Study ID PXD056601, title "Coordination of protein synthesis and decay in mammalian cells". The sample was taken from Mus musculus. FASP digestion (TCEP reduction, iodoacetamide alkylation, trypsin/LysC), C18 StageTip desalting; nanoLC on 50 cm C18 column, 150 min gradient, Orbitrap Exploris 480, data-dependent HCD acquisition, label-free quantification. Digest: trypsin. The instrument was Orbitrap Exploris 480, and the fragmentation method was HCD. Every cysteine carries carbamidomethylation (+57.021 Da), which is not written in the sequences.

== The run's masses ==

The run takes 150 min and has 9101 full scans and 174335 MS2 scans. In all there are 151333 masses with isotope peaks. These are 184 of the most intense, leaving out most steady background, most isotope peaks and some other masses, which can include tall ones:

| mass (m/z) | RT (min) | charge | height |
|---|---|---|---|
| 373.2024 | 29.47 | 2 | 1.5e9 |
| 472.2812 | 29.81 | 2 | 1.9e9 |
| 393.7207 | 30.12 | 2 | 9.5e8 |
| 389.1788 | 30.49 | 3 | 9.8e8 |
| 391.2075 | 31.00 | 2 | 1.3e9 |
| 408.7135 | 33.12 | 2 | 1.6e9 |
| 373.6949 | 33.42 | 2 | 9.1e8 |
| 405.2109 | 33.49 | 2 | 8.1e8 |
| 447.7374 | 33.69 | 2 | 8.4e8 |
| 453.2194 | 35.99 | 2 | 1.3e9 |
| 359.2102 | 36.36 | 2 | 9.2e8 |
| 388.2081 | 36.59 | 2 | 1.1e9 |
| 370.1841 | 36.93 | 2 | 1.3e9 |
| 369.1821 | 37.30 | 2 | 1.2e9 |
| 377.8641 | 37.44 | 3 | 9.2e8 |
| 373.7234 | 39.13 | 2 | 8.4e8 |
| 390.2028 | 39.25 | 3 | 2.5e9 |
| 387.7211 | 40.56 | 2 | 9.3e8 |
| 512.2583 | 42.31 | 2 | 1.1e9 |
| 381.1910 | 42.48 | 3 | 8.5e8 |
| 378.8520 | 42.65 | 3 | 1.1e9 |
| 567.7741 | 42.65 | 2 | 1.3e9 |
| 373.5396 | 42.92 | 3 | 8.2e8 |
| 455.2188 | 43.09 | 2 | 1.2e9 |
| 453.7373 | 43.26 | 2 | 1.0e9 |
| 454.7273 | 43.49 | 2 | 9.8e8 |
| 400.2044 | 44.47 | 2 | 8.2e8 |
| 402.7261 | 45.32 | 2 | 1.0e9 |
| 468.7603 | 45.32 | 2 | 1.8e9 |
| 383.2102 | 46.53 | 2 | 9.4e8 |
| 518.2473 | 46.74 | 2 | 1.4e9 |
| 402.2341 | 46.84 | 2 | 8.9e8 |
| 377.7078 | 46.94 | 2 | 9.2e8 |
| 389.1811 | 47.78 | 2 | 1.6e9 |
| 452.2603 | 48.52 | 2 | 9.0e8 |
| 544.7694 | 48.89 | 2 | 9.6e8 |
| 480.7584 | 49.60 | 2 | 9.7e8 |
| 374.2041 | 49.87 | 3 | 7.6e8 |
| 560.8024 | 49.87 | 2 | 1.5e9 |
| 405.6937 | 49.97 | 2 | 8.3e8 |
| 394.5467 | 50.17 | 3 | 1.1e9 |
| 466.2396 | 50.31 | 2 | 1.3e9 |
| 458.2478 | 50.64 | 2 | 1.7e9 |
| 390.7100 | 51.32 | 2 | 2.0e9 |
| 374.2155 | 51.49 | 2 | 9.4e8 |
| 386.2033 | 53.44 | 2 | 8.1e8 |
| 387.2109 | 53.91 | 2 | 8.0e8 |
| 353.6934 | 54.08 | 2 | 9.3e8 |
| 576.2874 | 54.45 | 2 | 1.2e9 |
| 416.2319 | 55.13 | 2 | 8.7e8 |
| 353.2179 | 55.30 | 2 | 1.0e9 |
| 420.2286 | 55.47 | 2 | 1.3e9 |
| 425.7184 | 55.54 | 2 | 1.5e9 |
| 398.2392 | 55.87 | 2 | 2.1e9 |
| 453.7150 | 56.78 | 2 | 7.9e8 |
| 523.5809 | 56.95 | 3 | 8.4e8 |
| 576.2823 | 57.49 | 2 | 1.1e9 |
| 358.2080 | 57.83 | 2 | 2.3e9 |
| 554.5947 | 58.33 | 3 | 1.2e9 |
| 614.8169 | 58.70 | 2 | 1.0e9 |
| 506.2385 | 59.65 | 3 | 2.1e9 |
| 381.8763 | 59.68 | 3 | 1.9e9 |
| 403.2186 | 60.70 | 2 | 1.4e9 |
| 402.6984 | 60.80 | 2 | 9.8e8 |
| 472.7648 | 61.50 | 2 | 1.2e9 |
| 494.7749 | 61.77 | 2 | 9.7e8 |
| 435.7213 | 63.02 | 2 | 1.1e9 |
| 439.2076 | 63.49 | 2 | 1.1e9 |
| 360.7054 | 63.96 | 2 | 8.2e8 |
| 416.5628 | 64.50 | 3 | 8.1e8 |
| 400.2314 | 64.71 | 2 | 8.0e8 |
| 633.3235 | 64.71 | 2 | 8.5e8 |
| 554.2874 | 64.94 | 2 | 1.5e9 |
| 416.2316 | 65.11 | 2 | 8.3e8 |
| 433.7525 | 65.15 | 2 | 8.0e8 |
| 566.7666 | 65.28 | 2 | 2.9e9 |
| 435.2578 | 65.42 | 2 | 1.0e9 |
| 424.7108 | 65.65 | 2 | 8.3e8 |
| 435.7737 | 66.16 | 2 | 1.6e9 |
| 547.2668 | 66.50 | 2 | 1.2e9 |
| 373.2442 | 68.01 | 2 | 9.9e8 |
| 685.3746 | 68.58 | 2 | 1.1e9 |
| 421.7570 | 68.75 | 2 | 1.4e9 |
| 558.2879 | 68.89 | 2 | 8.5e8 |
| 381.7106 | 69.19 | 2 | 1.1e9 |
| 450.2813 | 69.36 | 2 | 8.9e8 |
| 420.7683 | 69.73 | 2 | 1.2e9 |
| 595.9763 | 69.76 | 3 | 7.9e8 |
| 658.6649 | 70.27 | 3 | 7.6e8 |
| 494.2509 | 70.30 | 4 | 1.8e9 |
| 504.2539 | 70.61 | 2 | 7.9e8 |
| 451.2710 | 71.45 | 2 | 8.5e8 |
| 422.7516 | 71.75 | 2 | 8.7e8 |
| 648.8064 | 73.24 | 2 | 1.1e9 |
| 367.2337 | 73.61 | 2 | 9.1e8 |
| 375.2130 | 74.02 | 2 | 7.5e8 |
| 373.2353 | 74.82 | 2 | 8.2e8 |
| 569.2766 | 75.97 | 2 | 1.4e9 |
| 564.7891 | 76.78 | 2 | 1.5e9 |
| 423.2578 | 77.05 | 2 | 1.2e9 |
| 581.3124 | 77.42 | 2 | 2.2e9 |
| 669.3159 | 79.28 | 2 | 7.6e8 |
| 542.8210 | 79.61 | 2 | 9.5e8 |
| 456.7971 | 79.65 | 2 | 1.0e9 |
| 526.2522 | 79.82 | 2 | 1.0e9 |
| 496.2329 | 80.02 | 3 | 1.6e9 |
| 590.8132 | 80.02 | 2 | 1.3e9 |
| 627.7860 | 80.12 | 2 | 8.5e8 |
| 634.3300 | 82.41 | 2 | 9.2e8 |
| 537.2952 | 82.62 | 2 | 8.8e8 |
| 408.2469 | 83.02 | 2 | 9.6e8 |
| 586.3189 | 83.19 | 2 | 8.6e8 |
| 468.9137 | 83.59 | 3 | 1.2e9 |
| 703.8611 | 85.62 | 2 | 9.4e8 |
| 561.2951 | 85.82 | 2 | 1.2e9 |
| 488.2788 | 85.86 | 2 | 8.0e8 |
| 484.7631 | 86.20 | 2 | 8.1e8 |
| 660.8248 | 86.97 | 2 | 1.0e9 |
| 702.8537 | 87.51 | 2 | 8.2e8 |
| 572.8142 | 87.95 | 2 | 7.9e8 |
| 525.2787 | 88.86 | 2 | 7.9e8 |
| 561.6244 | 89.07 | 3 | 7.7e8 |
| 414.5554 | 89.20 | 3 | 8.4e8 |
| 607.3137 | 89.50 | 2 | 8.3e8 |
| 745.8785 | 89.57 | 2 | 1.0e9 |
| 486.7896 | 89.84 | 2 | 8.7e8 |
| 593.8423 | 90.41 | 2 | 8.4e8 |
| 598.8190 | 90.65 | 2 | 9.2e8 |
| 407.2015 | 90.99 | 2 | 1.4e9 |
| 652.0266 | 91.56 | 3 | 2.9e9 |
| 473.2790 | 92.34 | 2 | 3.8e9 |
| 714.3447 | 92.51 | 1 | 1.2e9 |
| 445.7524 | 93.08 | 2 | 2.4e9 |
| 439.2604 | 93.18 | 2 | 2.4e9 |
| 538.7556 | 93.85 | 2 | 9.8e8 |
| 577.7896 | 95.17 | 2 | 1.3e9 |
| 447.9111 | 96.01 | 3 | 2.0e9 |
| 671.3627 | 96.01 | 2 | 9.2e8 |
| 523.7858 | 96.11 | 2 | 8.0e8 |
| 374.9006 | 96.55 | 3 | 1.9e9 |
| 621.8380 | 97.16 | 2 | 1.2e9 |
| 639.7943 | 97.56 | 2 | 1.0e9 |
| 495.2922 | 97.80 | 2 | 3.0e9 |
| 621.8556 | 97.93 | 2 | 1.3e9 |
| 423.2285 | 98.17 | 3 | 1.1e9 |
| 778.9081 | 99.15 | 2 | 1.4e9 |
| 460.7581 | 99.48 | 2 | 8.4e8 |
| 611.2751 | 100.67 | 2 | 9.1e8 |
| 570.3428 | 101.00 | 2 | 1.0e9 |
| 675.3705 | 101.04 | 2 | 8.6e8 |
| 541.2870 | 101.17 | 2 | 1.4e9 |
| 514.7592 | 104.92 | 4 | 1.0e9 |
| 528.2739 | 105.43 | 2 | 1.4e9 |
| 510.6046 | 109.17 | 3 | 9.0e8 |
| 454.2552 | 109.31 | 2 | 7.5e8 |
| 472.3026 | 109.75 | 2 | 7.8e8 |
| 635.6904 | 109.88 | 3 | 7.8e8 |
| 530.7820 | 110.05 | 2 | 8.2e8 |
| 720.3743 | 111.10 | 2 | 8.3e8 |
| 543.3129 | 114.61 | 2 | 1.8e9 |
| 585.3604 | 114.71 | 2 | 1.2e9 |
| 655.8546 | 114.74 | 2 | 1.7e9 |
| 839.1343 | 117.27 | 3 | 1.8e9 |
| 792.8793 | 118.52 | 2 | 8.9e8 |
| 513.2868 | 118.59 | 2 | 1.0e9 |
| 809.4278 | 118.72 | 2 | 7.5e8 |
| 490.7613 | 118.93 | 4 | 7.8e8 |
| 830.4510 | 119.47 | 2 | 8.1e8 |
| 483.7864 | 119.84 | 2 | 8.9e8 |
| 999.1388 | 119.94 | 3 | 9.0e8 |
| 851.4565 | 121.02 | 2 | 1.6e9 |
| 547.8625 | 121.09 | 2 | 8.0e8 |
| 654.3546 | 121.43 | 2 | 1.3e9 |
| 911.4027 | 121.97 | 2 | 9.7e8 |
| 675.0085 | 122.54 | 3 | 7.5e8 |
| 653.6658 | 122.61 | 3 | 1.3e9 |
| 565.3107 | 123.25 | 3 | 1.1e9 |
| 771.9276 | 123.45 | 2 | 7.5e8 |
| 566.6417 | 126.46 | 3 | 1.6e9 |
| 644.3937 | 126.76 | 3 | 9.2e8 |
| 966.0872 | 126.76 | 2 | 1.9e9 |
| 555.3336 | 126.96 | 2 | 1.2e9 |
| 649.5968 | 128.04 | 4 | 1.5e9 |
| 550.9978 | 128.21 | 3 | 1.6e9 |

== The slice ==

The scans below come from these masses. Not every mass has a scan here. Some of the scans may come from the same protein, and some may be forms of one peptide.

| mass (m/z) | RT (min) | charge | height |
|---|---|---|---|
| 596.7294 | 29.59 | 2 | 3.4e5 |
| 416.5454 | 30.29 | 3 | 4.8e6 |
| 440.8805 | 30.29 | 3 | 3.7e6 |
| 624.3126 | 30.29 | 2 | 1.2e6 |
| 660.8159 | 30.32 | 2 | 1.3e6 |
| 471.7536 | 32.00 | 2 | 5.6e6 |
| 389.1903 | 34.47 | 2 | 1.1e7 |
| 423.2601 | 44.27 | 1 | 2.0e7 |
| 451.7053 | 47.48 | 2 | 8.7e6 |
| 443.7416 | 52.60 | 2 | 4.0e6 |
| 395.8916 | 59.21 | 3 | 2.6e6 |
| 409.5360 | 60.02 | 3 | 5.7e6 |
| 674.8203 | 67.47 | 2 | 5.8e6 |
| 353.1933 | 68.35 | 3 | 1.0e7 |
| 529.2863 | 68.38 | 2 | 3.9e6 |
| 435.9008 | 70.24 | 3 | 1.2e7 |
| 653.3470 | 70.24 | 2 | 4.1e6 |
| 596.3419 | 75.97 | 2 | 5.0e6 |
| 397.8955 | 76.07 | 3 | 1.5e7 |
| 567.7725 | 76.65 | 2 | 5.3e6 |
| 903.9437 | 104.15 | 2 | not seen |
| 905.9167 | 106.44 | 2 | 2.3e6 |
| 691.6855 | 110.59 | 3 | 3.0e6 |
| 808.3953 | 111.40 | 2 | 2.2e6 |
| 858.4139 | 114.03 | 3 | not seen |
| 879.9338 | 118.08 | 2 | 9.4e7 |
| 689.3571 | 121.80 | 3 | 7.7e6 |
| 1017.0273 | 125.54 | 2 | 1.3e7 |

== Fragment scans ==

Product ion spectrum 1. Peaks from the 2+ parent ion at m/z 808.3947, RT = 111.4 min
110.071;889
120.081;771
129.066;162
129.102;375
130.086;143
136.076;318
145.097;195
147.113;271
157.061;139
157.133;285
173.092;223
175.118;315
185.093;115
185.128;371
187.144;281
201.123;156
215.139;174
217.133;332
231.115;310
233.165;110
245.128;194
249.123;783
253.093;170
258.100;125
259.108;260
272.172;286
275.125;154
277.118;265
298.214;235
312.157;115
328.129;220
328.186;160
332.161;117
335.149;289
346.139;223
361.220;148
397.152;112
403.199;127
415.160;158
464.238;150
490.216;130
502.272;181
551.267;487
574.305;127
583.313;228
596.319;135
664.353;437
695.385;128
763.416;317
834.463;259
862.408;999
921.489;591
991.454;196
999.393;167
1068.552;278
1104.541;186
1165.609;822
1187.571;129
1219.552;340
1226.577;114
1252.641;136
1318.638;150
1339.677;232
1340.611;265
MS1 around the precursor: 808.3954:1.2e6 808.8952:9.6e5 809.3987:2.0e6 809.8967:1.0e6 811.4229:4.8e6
Ranked matches:
#1 EFSSPFSAVISTSEK [0.99]
From: Inositol polyphosphate 1-phosphatase (Inpp1, P49442)
Assigned peaks: 120.081 -> imm F, 129.102 -> y1-H2O, 130.086 -> y1-NH3, 147.113 -> y1, 185.093 -> internal-SP, 201.123 -> internal-IS, 217.133 -> internal-PF-CO, 245.128 -> internal-PF, 249.123 -> a2, 259.108 -> b2-H2O, 277.118 -> b2, 332.161 -> internal-SPF, 346.139 -> b3-H2O, 403.199 -> internal-PFSA, 464.238 -> y4, 551.267 -> y5, 574.305 -> y11-H2O++, 583.313 -> y11++, 664.353 -> y6, 763.416 -> y7, 834.463 -> y8, 921.489 -> y9, 1068.552 -> y10, 1165.609 -> y11, 1252.641 -> y12, 1339.677 -> y13

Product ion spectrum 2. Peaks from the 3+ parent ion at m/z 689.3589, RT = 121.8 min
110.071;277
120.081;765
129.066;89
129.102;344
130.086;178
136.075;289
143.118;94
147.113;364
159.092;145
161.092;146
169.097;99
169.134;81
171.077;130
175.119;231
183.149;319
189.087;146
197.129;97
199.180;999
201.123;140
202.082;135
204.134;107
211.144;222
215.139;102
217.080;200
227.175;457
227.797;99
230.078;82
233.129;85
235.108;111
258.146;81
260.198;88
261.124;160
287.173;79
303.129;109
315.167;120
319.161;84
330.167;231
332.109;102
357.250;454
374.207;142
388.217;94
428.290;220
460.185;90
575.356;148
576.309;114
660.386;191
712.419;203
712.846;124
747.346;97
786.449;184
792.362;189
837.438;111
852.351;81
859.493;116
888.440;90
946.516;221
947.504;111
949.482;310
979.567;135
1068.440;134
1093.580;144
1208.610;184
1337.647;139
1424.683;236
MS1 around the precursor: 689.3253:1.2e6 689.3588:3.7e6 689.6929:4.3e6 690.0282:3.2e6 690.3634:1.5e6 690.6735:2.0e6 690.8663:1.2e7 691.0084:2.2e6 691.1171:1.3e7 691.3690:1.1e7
Ranked matches:
#1 LLTSGGLSEDFSFHFAPLK [0.99]
From: Translation initiation factor eIF2B subunit beta (Eif2b2, Q99LD9)
Assigned peaks: 110.071 -> imm H, 120.081 -> imm F, 129.102 -> y1-H2O, 130.086 -> y1-NH3, 147.113 -> y1, 161.092 -> internal-TS-CO, 169.097 -> internal-AP, 171.077 -> internal-TS-H2O, 183.149 -> internal-PL-CO, 189.087 -> internal-TS, 197.129 -> internal-LT-H2O, 199.180 -> a2, 201.123 -> internal-LS, 202.082 -> internal-SGG, 211.144 -> internal-PL, 215.139 -> internal-LT, 217.080 -> internal-SE, 227.175 -> b2, 235.108 -> internal-FS, 258.146 -> internal-GLS, 260.198 -> y2, 303.129 -> internal-TSGG, 315.167 -> internal-SGGL, 330.167 -> internal-LSE, 332.109 -> internal-SED, 357.250 -> y3, 428.290 -> y4, 575.356 -> y5, 712.419 -> y6, 712.846 -> y12++, 859.493 -> y7, 946.516 -> y8, 1093.580 -> y9, 1208.610 -> y10, 1337.647 -> y11, 1424.683 -> y12

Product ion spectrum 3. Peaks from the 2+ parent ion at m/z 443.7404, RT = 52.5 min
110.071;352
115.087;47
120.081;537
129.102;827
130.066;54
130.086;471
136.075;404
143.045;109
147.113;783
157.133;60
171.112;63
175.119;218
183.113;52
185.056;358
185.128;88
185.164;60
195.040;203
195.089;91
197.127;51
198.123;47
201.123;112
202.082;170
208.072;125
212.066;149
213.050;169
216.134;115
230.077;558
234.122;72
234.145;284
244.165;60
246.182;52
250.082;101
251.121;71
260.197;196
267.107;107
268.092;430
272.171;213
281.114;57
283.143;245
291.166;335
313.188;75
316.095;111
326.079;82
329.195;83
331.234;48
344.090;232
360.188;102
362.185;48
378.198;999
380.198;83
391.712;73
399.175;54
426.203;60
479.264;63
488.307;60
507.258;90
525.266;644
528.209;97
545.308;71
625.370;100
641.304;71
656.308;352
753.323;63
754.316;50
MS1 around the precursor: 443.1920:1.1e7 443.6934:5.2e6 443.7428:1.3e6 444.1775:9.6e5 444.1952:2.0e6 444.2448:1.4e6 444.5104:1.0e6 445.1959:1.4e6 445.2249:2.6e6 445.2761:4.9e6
Ranked matches:
#1 NFHELVK [0.95]
From: DNA repair protein RAD50 (Rad50, P70388)
Assigned peaks: 110.071 -> imm H, 120.081 -> imm F, 129.102 -> y1-H2O, 130.086 -> y1-NH3, 147.113 -> y1, 234.122 -> a2, 246.182 -> y2, 313.188 -> y5++, 399.175 -> b3, 479.264 -> internal-HELV, 488.307 -> y4, 625.370 -> y5, 641.304 -> b5
Likely interfering peptide: DNMFSGSK (2+), giving 230.077 -> b2, 234.145 -> y2, 291.166 -> y3, 378.198 -> y4, 525.266 -> y5, 656.308 -> y6

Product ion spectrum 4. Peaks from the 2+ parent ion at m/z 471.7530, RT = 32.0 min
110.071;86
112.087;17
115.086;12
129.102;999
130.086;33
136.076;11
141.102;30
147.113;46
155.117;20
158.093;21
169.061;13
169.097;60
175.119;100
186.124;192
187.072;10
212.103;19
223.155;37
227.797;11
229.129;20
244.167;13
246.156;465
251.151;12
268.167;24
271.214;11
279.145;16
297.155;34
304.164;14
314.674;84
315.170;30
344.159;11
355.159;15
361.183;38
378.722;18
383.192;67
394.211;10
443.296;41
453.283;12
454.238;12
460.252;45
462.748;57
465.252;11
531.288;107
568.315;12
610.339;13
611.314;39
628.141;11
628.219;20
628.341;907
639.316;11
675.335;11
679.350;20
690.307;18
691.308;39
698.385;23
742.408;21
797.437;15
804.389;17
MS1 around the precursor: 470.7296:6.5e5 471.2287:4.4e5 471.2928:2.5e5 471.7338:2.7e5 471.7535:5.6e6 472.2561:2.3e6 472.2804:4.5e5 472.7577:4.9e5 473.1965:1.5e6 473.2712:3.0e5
Ranked matches:
#1 EGKPAVDAR [0.99]
From: Integrin-linked kinase-associated serine/threonine phosphatase 2C (Ilkap, Q8R0F6)
Assigned peaks: 112.087 -> imm R-NH3, 141.102 -> internal-PA-CO, 158.093 -> y1-NH3, 169.061 -> b2-H2O, 169.097 -> internal-PA, 175.119 -> y1, 186.124 -> internal-GK, 187.072 -> b2, 229.129 -> y2-NH3, 246.156 -> y2, 268.167 -> internal-PAV, 297.155 -> b3-H2O, 314.674 -> y6++, 315.170 -> b3, 344.159 -> y3-NH3, 361.183 -> y3, 378.722 -> y7++, 383.192 -> internal-PAVD, 394.211 -> b4-H2O, 460.252 -> y4, 462.748 -> prec-H2O++, 531.288 -> y5, 611.314 -> y6-NH3, 628.341 -> y6

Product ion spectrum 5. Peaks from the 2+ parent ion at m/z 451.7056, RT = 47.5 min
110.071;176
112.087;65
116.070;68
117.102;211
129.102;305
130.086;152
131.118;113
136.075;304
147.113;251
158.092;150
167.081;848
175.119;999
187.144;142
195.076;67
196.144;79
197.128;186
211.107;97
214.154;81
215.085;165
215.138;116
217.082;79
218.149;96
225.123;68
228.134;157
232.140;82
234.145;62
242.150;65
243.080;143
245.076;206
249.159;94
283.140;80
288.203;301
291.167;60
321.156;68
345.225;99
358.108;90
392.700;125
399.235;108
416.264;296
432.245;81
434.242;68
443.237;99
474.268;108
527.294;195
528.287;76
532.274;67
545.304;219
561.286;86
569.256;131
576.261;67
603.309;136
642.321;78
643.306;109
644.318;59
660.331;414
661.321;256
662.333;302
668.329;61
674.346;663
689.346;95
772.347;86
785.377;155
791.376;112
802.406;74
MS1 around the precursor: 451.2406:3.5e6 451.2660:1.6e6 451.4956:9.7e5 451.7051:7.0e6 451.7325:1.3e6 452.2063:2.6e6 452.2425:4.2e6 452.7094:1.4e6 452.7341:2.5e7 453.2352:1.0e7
Ranked matches:
#1 (-17.03)-QMDEALGR [0.65]
#2 (-17.03)-QDMEALGR [0.05]
Assigned peaks, taking the likeliest candidate: 112.087 -> imm R-NH3, 158.092 -> y1-NH3, 175.119 -> y1, 215.085 -> a2, 232.140 -> y2, 242.150 -> internal-ALG, 243.080 -> b2, 345.225 -> y3, 358.108 -> b3, 399.235 -> y4-NH3, 416.264 -> y4, 527.294 -> y5-H2O, 545.304 -> y5, 642.321 -> y6-H2O, 643.306 -> y6-NH3, 660.331 -> y6, 791.376 -> y7

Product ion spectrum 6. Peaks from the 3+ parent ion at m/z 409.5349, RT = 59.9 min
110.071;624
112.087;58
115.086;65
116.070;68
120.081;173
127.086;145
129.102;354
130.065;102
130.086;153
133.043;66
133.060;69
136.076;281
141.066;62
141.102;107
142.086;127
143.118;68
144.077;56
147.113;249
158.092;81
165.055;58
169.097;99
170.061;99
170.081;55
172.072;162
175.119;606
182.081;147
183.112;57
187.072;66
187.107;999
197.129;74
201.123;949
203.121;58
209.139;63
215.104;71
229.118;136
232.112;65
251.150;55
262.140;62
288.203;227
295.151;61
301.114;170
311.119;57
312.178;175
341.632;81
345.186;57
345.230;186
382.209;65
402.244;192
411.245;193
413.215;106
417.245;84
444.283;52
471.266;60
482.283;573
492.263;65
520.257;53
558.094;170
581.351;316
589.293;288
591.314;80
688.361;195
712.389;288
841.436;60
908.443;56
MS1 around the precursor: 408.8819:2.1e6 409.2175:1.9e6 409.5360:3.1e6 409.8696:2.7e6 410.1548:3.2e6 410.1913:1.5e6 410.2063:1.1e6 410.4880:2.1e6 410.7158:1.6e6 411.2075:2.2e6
Ranked matches:
#1 DVNGEMVAVHR [0.99]
From: DNA repair protein RAD50 (Rad50, P70388)
Assigned peaks: 110.071 -> imm H, 112.087 -> imm R-NH3, 158.092 -> y1-NH3, 175.119 -> y1, 187.107 -> a2, 215.104 -> b2, 295.151 -> y2-NH3, 301.114 -> internal-NGE, 312.178 -> y2, 411.245 -> y3, 482.283 -> y4, 581.351 -> y5, 712.389 -> y6, 841.436 -> y7

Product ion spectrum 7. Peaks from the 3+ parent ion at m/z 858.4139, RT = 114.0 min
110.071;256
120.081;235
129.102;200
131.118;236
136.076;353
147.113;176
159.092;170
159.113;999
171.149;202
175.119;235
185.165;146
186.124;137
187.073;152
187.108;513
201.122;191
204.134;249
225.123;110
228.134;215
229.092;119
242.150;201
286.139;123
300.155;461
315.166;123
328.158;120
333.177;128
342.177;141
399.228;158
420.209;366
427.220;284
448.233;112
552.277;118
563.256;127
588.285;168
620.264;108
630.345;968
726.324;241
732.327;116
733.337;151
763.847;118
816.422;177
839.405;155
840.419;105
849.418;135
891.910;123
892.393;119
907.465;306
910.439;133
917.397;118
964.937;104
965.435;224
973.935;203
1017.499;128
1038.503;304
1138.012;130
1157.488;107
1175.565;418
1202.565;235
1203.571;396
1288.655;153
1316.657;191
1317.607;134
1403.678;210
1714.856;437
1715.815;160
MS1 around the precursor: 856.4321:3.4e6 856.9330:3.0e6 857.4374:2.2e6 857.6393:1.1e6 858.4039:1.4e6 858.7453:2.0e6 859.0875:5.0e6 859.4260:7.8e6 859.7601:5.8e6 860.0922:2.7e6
Ranked matches:
#1 SVLNNVIFCHQEDSNWPLSEGK [0.90]
From: DNA repair protein RAD50 (Rad50, P70388)
Assigned peaks: 110.071 -> imm H, 120.081 -> imm F, 129.102 -> y1-H2O, 147.113 -> y1, 159.092 -> imm W, 159.113 -> a2, 186.124 -> y2-H2O, 187.108 -> b2, 204.134 -> y2, 315.166 -> y3-H2O, 333.177 -> y3, 342.177 -> internal-LNN, 420.209 -> y4, 427.220 -> internal-PLSE, 630.345 -> y6, 763.847 -> y13++, 816.422 -> y7, 917.397 -> y15++, 964.937 -> y16-H2O++, 965.435 -> y16-H2O++ 13C, 973.935 -> y16++, 1017.499 -> y9

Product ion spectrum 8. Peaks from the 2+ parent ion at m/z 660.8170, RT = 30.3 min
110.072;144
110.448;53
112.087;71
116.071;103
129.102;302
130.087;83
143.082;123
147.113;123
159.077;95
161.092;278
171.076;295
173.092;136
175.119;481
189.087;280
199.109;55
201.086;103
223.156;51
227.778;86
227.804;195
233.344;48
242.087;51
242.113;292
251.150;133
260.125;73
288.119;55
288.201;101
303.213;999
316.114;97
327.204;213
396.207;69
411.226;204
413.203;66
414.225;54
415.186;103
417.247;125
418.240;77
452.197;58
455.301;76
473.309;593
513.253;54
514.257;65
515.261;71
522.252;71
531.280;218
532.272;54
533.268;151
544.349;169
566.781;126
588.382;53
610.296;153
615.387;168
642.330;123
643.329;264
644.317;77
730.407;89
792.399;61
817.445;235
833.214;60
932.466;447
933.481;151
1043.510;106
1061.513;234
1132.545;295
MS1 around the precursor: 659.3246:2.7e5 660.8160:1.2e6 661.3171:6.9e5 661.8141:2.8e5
Ranked matches:
#1 TSAEDSDAAPTKK [0.99]
From: Nucleolar GTP-binding protein 2 (Gnl2, Q99LH1)
Assigned peaks: 129.102 -> y1-H2O, 130.087 -> y1-NH3, 143.082 -> internal-AA, 147.113 -> y1, 159.077 -> internal-SA, 161.092 -> a2, 171.076 -> b2-H2O, 173.092 -> internal-AE-CO, 189.087 -> b2, 199.109 -> internal-PT, 201.086 -> internal-AE, 242.113 -> b3-H2O, 260.125 -> b3, 288.119 -> internal-SAE, 316.114 -> internal-AED, 327.204 -> internal-PTK, 455.301 -> y4-H2O, 473.309 -> y4, 522.252 -> y10-H2O++, 544.349 -> y5, 566.781 -> y11++, 610.296 -> y12++, 615.387 -> y6, 730.407 -> y7, 817.445 -> y8, 932.466 -> y9, 1043.510 -> y10-H2O, 1061.513 -> y10, 1132.545 -> y11

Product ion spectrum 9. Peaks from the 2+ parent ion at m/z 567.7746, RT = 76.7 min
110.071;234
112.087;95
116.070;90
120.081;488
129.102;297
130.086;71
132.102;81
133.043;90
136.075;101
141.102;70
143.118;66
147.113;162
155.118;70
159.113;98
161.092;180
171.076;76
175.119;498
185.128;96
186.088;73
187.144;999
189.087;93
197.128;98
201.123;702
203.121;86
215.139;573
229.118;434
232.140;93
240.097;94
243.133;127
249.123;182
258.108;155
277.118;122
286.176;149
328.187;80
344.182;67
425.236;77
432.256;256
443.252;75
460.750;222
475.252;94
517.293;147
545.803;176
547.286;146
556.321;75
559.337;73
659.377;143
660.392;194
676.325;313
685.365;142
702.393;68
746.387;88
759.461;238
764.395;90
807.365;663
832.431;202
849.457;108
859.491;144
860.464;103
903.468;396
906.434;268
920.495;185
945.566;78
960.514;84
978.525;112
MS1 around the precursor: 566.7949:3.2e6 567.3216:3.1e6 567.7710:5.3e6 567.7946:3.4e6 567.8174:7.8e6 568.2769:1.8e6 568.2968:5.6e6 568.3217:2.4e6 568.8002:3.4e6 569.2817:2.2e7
Ranked matches:
#1 DLVMEDTGVR [0.99]
From: Nucleolar GTP-binding protein 2 (Gnl2, Q99LH1)
Assigned peaks: 112.087 -> imm R-NH3, 175.119 -> y1, 201.123 -> a2, 229.118 -> b2, 328.187 -> b3, 432.256 -> y4, 547.286 -> y5, 676.325 -> y6, 807.365 -> y7, 906.434 -> y8
Likely interfering peptide: TLAFEELRR (2+), giving 215.139 -> b2, 286.176 -> b3, 702.393 -> y5, 849.457 -> y6, 920.495 -> y7, 960.514 -> b8

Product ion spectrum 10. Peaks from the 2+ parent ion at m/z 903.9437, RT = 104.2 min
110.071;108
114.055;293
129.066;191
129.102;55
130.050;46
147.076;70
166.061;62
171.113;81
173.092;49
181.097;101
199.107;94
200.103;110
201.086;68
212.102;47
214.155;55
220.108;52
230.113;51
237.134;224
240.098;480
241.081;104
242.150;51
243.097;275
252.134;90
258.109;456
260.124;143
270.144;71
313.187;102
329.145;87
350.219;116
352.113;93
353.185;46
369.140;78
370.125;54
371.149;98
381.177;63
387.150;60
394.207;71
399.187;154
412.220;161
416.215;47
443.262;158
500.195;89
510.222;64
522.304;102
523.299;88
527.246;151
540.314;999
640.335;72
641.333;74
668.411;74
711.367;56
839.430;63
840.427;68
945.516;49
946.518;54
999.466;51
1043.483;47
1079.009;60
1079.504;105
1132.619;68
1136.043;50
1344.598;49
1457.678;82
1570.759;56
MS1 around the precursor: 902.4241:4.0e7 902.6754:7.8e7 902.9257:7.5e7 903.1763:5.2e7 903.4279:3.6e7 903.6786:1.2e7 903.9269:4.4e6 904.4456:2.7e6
Ranked matches:
#1 VHILDTESFESTFGPK [0.90]
From: Nucleolar GTP-binding protein 2 (Gnl2, Q99LH1)
Assigned peaks: 110.071 -> imm H, 129.102 -> y1-H2O, 237.134 -> b2, 350.219 -> b3, 1344.598 -> y12, 1457.678 -> y13, 1570.759 -> y14

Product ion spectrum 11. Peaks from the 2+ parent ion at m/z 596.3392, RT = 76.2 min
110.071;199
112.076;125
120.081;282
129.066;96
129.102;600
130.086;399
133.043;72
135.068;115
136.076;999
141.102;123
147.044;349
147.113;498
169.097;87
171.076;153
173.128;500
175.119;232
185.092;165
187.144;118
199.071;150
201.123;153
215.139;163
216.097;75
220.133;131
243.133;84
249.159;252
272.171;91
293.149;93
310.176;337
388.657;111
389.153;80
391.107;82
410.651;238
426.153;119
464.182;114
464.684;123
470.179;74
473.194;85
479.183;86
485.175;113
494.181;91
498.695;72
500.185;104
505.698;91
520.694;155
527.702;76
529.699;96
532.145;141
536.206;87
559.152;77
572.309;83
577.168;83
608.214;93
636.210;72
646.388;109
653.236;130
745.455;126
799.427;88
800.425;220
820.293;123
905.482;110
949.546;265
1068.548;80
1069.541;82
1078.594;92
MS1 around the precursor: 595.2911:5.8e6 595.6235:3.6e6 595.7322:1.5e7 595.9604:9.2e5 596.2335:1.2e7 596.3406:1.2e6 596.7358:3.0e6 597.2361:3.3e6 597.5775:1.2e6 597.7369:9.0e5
Ranked matches:
#1 IEGFVETLKR [0.90]
From: Translation initiation factor eIF2B subunit beta (Eif2b2, Q99LD9)
Assigned peaks: 120.081 -> imm F, 175.119 -> y1, 215.139 -> a2, 243.133 -> b2, 646.388 -> y5, 745.455 -> y6, 949.546 -> y8, 1078.594 -> y9

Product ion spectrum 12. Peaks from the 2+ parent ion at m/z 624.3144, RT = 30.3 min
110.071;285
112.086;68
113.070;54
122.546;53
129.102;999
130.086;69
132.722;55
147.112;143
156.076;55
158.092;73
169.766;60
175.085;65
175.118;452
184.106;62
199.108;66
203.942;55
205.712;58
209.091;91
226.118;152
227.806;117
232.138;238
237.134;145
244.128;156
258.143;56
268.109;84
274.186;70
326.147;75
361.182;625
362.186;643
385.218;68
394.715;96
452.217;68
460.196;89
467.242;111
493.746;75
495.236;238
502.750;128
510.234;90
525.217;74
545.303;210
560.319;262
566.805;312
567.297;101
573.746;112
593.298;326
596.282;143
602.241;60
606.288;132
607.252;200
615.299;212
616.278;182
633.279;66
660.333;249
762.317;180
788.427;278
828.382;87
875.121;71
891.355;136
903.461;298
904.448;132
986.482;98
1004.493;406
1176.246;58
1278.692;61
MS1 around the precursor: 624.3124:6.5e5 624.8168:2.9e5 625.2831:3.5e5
Ranked matches:
#1 DKTDKDEQIR [0.99]
From: DNA repair protein RAD50 (Rad50, P70388)
Assigned peaks: 112.086 -> imm R-NH3, 158.092 -> y1-NH3, 175.118 -> y1, 226.118 -> b2-H2O, 244.128 -> b2, 394.715 -> y6++, 460.196 -> b4, 493.746 -> y8-H2O++, 502.750 -> y8++, 545.303 -> y4, 566.805 -> y9++, 615.299 -> prec-H2O++, 660.333 -> y5, 788.427 -> y6, 903.461 -> y7, 986.482 -> y8-H2O, 1004.493 -> y8

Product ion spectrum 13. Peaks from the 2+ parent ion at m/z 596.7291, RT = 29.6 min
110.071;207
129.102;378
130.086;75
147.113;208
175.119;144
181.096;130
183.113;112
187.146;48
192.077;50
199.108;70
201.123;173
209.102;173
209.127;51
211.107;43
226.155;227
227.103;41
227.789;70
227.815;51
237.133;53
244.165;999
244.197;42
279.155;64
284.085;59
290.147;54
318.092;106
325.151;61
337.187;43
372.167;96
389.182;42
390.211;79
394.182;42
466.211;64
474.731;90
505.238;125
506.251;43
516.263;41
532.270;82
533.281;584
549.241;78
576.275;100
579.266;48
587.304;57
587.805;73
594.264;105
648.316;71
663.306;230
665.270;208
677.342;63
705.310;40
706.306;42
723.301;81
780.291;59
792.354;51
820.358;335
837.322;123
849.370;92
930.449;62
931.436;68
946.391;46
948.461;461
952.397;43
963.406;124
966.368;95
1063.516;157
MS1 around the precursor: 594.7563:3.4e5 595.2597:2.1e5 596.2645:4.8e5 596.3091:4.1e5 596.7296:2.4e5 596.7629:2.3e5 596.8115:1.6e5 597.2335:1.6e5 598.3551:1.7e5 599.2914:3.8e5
Ranked matches:
#1 EPEGDCSQDR [0.90]
From: Nucleolar GTP-binding protein 2 (Gnl2, Q99LH1)
Assigned peaks: 175.119 -> y1, 199.108 -> a2, 227.103 -> b2, 290.147 -> y2, 505.238 -> y4, 665.270 -> y5, 780.291 -> y6, 837.322 -> y7, 966.368 -> y8

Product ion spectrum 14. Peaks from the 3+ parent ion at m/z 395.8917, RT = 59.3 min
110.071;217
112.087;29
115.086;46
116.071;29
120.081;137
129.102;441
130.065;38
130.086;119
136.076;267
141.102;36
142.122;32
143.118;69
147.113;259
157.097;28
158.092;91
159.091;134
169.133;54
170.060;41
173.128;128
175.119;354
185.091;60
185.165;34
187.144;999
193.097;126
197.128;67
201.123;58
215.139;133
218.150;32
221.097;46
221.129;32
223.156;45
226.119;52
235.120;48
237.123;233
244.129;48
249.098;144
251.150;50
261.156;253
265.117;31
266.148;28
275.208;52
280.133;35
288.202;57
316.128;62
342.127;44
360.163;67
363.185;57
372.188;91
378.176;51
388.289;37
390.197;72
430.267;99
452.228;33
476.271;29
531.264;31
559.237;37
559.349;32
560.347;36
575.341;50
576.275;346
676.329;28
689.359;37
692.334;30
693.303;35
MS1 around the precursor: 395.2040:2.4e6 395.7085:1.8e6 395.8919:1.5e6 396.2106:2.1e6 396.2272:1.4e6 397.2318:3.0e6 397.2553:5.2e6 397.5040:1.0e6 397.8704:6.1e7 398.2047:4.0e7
Ranked matches:
#1 SPHIEAYLKK [0.55]
#2 TLCRHLEKK at M+1 [0.05]
From: Nucleolar GTP-binding protein 2 (Gnl2, Q99LH1), if the peptide is right
Assigned peaks, taking the likeliest candidate: 110.071 -> imm H, 129.102 -> y1-H2O, 130.086 -> y1-NH3, 136.076 -> imm Y, 147.113 -> y1, 157.097 -> a2, 185.091 -> b2, 275.208 -> y2, 388.289 -> y3

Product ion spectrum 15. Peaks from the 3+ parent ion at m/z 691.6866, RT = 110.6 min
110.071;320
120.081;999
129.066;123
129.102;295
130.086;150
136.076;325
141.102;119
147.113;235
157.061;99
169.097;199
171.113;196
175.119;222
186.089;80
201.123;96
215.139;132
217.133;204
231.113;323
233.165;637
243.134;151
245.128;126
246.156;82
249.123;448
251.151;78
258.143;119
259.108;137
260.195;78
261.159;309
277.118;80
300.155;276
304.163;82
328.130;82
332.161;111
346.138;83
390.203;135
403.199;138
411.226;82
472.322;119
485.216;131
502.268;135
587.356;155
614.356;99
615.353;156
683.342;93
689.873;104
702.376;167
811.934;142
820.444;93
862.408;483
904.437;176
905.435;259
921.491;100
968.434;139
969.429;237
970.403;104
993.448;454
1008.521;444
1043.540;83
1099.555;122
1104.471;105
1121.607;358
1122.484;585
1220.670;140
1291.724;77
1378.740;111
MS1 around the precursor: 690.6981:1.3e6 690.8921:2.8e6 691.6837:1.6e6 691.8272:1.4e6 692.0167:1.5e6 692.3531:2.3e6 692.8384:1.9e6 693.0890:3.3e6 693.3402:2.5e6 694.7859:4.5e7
Against scan 1, this peptide measures about 457.26 Da heavier. Recurring here: that scan's b2 and y1. Shifted by that mass: scan 1's y4 to 921.491 (y8 here), y5 to 1008.521 (y9 here), y6 to 1121.607 (y10 here), y7 to 1220.670 (y11 here), y8 to 1291.724 (y12 here).
Ranked matches:
#1 EFSSPFSAVISTSEKDTIK [0.99]
From: Inositol polyphosphate 1-phosphatase (Inpp1, P49442)
Assigned peaks: 120.081 -> imm F, 129.102 -> y1-H2O, 130.086 -> y1-NH3, 147.113 -> y1, 249.123 -> a2, 258.143 -> internal-SAV, 259.108 -> b2-H2O, 260.195 -> y2, 277.118 -> b2, 332.161 -> internal-SPF, 346.138 -> b3-H2O, 403.199 -> internal-PFSA, 502.268 -> internal-PFSAV, 615.353 -> internal-PFSAVI, 689.873 -> y13++, 811.934 -> y15++, 820.444 -> y7, 921.491 -> y8, 1008.521 -> y9, 1121.607 -> y10, 1220.670 -> y11, 1291.724 -> y12, 1378.740 -> y13
Likely interfering peptide: FLEMCDDLLAR (2+), giving 175.119 -> y1, 246.156 -> y2, 261.159 -> b2, 390.203 -> b3, 472.322 -> y4, 702.376 -> y6, 862.408 -> y7, 993.448 -> y8, 1122.484 -> y9

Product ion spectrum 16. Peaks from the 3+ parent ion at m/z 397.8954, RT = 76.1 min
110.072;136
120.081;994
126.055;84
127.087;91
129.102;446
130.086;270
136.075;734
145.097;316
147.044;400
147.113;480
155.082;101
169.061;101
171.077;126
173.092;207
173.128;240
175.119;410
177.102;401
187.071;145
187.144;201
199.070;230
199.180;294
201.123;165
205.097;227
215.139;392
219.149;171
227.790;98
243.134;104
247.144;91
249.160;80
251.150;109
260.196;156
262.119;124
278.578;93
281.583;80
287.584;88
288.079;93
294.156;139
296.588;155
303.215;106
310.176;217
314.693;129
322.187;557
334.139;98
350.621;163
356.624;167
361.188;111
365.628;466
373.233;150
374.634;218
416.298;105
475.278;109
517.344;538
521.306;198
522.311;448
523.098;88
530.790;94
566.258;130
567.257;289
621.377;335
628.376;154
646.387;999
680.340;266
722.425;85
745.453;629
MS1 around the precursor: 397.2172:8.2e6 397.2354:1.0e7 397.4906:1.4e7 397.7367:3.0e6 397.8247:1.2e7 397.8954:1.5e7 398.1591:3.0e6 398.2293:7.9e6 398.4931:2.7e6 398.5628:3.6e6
The same neutral mass as scan 11, at another charge and at about the same time. Shared peaks include that scan's b2, y1, y5 and y6.
Ranked matches:
#1 IEGFVETLKR [0.99]
From: Translation initiation factor eIF2B subunit beta (Eif2b2, Q99LD9)
Assigned peaks: 120.081 -> imm F, 175.119 -> y1, 215.139 -> a2, 243.134 -> b2, 303.215 -> y2, 314.693 -> y5-H2O++, 334.139 -> internal-EGF, 373.233 -> y6++, 416.298 -> y3, 475.278 -> y8++, 517.344 -> y4, 530.790 -> y9-H2O++, 628.376 -> y5-H2O, 646.387 -> y5, 745.453 -> y6

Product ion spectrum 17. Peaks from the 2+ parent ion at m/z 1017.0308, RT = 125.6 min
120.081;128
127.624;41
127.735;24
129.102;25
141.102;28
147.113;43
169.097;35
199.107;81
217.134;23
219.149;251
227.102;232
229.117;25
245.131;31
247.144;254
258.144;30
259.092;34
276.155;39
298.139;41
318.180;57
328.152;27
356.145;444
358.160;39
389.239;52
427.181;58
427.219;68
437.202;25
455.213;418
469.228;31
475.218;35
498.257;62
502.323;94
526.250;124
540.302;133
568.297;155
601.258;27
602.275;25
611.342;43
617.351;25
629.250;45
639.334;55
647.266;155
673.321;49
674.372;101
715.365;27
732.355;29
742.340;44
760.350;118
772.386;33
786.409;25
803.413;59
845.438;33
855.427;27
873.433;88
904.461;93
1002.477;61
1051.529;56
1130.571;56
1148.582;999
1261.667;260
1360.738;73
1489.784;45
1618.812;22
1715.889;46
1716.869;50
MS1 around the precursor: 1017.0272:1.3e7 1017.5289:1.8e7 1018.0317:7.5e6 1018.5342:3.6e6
Ranked matches:
#1 FVAPEEVLPFTEGDILEK [0.99]
From: Translation initiation factor eIF2B subunit beta (Eif2b2, Q99LD9)
Assigned peaks: 120.081 -> imm F, 129.102 -> y1-H2O, 141.102 -> internal-AP-CO, 147.113 -> y1, 169.097 -> internal-AP, 199.107 -> internal-PE-CO, 217.134 -> internal-PF-CO, 219.149 -> a2, 227.102 -> internal-PE, 229.117 -> internal-EV, 245.131 -> internal-PF, 247.144 -> b2, 258.144 -> y2-H2O, 259.092 -> internal-EE, 276.155 -> y2, 298.139 -> internal-APE, 318.180 -> b3, 356.145 -> internal-PEE, 358.160 -> internal-EEV, 389.239 -> y3, 427.181 -> internal-APEE, 455.213 -> internal-PEEV, 475.218 -> internal-PFTE, 502.323 -> y4, 568.297 -> internal-PEEVL, 617.351 -> y5, 647.266 -> internal-PFTEGD, 673.321 -> b6, 674.372 -> y6, 772.386 -> b7, 803.413 -> y7, 904.461 -> y8, 1051.529 -> y9, 1130.571 -> y10-H2O, 1148.582 -> y10, 1261.667 -> y11, 1360.738 -> y12, 1489.784 -> y13, 1618.812 -> y14

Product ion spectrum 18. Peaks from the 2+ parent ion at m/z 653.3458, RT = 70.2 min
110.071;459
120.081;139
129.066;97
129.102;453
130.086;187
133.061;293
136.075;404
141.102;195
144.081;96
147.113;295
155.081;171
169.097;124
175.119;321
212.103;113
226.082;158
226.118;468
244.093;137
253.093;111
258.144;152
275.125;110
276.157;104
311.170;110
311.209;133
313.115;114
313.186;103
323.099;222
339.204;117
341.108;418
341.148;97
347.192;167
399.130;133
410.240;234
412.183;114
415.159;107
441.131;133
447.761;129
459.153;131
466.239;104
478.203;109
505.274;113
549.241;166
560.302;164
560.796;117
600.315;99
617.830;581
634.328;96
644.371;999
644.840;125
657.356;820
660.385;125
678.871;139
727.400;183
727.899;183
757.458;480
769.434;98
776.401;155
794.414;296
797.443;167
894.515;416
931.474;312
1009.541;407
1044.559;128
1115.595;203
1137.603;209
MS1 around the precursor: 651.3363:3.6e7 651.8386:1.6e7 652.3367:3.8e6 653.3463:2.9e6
Ranked matches:
#1 APQDHIGAVLER [0.99]
From: Nucleolar GTP-binding protein 2 (Gnl2, Q99LH1)
Assigned peaks: 110.071 -> imm H, 141.102 -> a2, 169.097 -> b2, 175.119 -> y1, 341.148 -> internal-PQD, 412.183 -> b4, 447.761 -> y8++, 478.203 -> internal-PQDH, 505.274 -> y9++, 549.241 -> b5, 560.302 -> y10-H2O++, 560.796 -> y10-NH3++, 617.830 -> y11++, 644.371 -> y6, 644.840 -> prec-NH3++, 757.458 -> y7, 894.515 -> y8, 1009.541 -> y9, 1137.603 -> y10

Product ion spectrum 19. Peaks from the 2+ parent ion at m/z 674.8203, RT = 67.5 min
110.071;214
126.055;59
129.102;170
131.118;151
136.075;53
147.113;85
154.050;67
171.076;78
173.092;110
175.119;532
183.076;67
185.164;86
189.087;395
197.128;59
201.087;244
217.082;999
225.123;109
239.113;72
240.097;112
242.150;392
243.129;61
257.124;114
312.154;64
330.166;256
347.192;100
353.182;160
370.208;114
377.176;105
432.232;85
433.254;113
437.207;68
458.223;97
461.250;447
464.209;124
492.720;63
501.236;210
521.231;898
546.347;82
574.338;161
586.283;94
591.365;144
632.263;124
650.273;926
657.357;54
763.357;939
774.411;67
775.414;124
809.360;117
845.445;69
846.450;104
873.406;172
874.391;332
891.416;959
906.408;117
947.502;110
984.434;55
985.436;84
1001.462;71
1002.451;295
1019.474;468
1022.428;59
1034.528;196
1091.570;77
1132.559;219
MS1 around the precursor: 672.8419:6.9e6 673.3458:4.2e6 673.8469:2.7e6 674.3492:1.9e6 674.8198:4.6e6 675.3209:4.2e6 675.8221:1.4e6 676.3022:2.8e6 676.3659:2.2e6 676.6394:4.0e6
Ranked matches:
#1 SELQQLEGSSDR [0.99]
From: DNA repair protein RAD50 (Rad50, P70388)
Assigned peaks: 175.119 -> y1, 189.087 -> a2, 217.082 -> b2, 242.150 -> internal-LQ, 257.124 -> internal-QQ, 312.154 -> b3-H2O, 330.166 -> b3, 370.208 -> internal-LQQ, 377.176 -> y3, 437.207 -> y8-H2O++, 458.223 -> b4, 464.209 -> y4, 501.236 -> y9-H2O++, 521.231 -> y5, 586.283 -> b5, 632.263 -> y6-H2O, 650.273 -> y6, 763.357 -> y7, 873.406 -> y8-H2O, 874.391 -> y8-NH3, 891.416 -> y8, 1001.462 -> y9-H2O, 1002.451 -> y9-NH3, 1019.474 -> y9, 1132.559 -> y10

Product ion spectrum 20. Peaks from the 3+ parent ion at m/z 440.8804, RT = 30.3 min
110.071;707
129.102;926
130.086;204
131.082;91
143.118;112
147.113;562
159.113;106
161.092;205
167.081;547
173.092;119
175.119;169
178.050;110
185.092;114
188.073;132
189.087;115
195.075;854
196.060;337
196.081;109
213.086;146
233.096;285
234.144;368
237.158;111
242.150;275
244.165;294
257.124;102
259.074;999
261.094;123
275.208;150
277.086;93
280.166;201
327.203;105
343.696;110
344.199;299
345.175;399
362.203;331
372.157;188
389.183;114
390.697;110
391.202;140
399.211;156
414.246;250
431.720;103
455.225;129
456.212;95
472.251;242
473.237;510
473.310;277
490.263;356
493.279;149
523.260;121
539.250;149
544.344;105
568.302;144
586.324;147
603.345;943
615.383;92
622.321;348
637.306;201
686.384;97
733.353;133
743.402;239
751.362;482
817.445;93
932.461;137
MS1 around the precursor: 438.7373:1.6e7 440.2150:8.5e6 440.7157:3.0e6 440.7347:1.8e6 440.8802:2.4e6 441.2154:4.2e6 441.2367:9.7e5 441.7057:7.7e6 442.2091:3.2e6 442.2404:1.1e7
Same neutral mass as scan 8, at another charge and at about the same time. Recurring here: that scan's b2, y1, y4, y5, y6, y8 and y9.
Ranked matches:
#1 TSAEDSDAAPTKK [0.90]
From: Nucleolar GTP-binding protein 2 (Gnl2, Q99LH1)
Assigned peaks: 129.102 -> y1-H2O, 130.086 -> y1-NH3, 147.113 -> y1, 161.092 -> a2, 189.087 -> b2, 237.158 -> y4++, 275.208 -> y2, 473.310 -> y4, 544.344 -> y5, 615.383 -> y6, 817.445 -> y8, 932.461 -> y9

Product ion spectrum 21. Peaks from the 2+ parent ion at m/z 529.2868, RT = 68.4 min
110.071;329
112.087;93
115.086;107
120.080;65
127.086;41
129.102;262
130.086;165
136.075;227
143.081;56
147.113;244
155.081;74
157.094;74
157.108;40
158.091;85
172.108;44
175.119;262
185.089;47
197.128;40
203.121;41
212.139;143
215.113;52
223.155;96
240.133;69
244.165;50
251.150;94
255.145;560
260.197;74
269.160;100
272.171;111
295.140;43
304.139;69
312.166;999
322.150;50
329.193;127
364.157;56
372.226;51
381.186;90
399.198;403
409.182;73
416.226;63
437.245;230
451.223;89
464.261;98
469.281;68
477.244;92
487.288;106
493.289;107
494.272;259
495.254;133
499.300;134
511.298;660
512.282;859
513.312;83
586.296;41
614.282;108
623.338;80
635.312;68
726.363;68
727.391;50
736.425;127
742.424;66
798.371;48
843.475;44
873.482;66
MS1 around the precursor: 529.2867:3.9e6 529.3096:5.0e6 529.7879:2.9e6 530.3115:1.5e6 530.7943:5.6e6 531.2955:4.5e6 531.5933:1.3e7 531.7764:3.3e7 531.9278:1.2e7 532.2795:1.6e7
Ranked matches:
#1 SPHIEAYLK [0.99]
From: Nucleolar GTP-binding protein 2 (Gnl2, Q99LH1)
Assigned peaks: 110.071 -> imm H, 129.102 -> y1-H2O, 130.086 -> y1-NH3, 136.075 -> imm Y, 147.113 -> y1, 157.094 -> a2, 185.089 -> b2, 260.197 -> y2, 304.139 -> b3-H2O, 322.150 -> b3, 437.245 -> y7++, 477.244 -> internal-PHIE, 623.338 -> y5, 635.312 -> b6, 736.425 -> y6, 798.371 -> b7, 873.482 -> y7

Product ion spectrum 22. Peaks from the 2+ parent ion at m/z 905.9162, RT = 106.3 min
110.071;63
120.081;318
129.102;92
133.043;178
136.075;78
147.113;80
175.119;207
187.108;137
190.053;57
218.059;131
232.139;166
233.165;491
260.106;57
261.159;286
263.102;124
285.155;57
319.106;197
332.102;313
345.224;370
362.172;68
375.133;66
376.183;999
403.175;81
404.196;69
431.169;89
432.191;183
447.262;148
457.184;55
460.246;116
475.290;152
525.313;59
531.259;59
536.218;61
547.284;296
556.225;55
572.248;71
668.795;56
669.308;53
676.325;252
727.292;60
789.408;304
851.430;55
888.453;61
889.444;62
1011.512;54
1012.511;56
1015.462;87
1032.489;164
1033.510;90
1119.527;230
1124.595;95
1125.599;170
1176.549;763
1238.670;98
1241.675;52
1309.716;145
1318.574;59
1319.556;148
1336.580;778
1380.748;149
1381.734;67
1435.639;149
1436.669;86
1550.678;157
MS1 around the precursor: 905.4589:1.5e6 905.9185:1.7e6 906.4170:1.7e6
Ranked matches:
#1 LFDVCGSQDLESDLGR [0.99]
From: DNA repair protein RAD50 (Rad50, P70388)
Assigned peaks: 120.081 -> imm F, 133.043 -> imm C(cam), 175.119 -> y1, 218.059 -> internal-CG, 232.139 -> y2, 233.165 -> a2, 260.106 -> internal-VC, 261.159 -> b2, 263.102 -> internal-FD, 345.224 -> y3, 362.172 -> internal-FDV, 375.133 -> internal-DVC, 376.183 -> b3, 460.246 -> y4, 547.284 -> y5, 668.795 -> y12++, 676.325 -> y6, 789.408 -> y7, 1015.462 -> y9-NH3, 1032.489 -> y9, 1119.527 -> y10, 1176.549 -> y11, 1318.574 -> y12-H2O, 1319.556 -> y12-NH3, 1336.580 -> y12, 1435.639 -> y13, 1550.678 -> y14

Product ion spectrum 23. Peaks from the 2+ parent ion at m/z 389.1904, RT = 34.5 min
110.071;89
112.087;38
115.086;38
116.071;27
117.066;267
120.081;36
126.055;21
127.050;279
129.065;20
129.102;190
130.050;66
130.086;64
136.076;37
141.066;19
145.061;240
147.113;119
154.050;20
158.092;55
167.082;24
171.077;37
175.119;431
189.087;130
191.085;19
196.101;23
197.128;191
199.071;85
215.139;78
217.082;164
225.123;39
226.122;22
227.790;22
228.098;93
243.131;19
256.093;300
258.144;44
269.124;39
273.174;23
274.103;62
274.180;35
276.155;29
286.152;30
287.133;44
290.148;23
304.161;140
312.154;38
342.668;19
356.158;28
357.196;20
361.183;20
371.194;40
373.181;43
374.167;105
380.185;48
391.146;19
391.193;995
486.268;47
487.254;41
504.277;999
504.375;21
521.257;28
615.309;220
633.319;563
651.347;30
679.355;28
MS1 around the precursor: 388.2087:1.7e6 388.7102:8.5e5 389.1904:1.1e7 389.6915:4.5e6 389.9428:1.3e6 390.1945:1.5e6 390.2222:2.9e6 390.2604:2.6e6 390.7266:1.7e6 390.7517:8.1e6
Ranked matches:
#1 GSELSER [0.98]
From: Translation initiation factor eIF2B subunit beta (Eif2b2, Q99LD9) (or a close relative)
Assigned peaks: 112.087 -> imm R-NH3, 117.066 -> a2, 127.050 -> b2-H2O, 145.061 -> b2, 158.092 -> y1-NH3, 175.119 -> y1, 189.087 -> internal-SE-CO, 199.071 -> internal-SE-H2O, 217.082 -> internal-SE, 256.093 -> b3-H2O, 274.103 -> b3, 286.152 -> y2-H2O, 287.133 -> y2-NH3, 304.161 -> y2, 373.181 -> y3-H2O, 374.167 -> y3-NH3, 380.185 -> prec-H2O++, 391.193 -> y3, 486.268 -> y4-H2O, 487.254 -> y4-NH3, 504.277 -> y4, 615.309 -> y5-H2O, 633.319 -> y5

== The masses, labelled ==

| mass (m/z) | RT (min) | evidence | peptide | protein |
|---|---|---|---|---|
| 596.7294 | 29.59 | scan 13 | EPEGDCSQDR | Gnl2 |
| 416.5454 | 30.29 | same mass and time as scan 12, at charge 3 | DKTDKDEQIR | Rad50 |
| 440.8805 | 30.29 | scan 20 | TSAEDSDAAPTKK | Gnl2 |
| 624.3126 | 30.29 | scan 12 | DKTDKDEQIR | Rad50 |
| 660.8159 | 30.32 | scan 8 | TSAEDSDAAPTKK | Gnl2 |
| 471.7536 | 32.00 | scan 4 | EGKPAVDAR | Ilkap |
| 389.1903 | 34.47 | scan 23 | GSELSER | Eif2b2 (or a close relative) |
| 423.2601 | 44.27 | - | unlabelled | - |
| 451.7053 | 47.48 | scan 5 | (-17.03)-QMDEALGR (uncertain) | - |
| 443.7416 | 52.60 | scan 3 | NFHELVK | Rad50 |
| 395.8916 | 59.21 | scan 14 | SPHIEAYLKK (uncertain) | Gnl2, if the peptide is right |
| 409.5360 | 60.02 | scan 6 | DVNGEMVAVHR | Rad50 |
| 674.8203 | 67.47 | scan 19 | SELQQLEGSSDR | Rad50 |
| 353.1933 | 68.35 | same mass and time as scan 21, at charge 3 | SPHIEAYLK | Gnl2 |
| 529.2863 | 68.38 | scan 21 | SPHIEAYLK | Gnl2 |
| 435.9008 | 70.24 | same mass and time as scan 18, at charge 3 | APQDHIGAVLER | Gnl2 |
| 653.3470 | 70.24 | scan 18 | APQDHIGAVLER | Gnl2 |
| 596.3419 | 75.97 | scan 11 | IEGFVETLKR | Eif2b2 |
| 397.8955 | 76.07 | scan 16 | IEGFVETLKR | Eif2b2 |
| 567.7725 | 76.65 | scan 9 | DLVMEDTGVR | Gnl2 |
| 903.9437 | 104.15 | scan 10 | VHILDTESFESTFGPK | Gnl2 |
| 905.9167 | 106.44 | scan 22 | LFDVCGSQDLESDLGR | Rad50 |
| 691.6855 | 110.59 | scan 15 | EFSSPFSAVISTSEKDTIK | Inpp1 |
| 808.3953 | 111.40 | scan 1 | EFSSPFSAVISTSEK | Inpp1 |
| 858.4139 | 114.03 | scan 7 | SVLNNVIFCHQEDSNWPLSEGK | Rad50 |
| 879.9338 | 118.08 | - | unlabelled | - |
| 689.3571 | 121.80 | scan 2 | LLTSGGLSEDFSFHFAPLK | Eif2b2 |
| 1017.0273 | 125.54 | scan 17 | FVAPEEVLPFTEGDILEK | Eif2b2 |

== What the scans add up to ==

- Scans 1 and 15: 2 peptides of Inositol polyphosphate 1-phosphatase (Inpp1, P49442). These scans cover residues 252-270 of its 396 residues.
- Scans 2, 11, 16, 17 and 23: 4 peptides of Translation initiation factor eIF2B subunit beta (Eif2b2, Q99LD9). These scans cover residues 8-24, 112-130 and 288-305 of its 351 residues. 1 of the peptides could also come from a close relative.
- Scans 3, 6, 7, 12, 19 and 22: 6 peptides of DNA repair protein RAD50 (Rad50, P70388). These scans cover residues 88-98, 149-170, 395-401, 462-473, 544-553 and 629-644 of its 1312 residues.
- Scans 8, 9, 10, 13, 18, 20 and 21: 6 peptides of Nucleolar GTP-binding protein 2 (Gnl2, Q99LH1). These scans cover residues 132-147, 181-190, 234-242, 389-400, 509-518 and 642-654 of its 728 residues. Scan 14 may belong here too.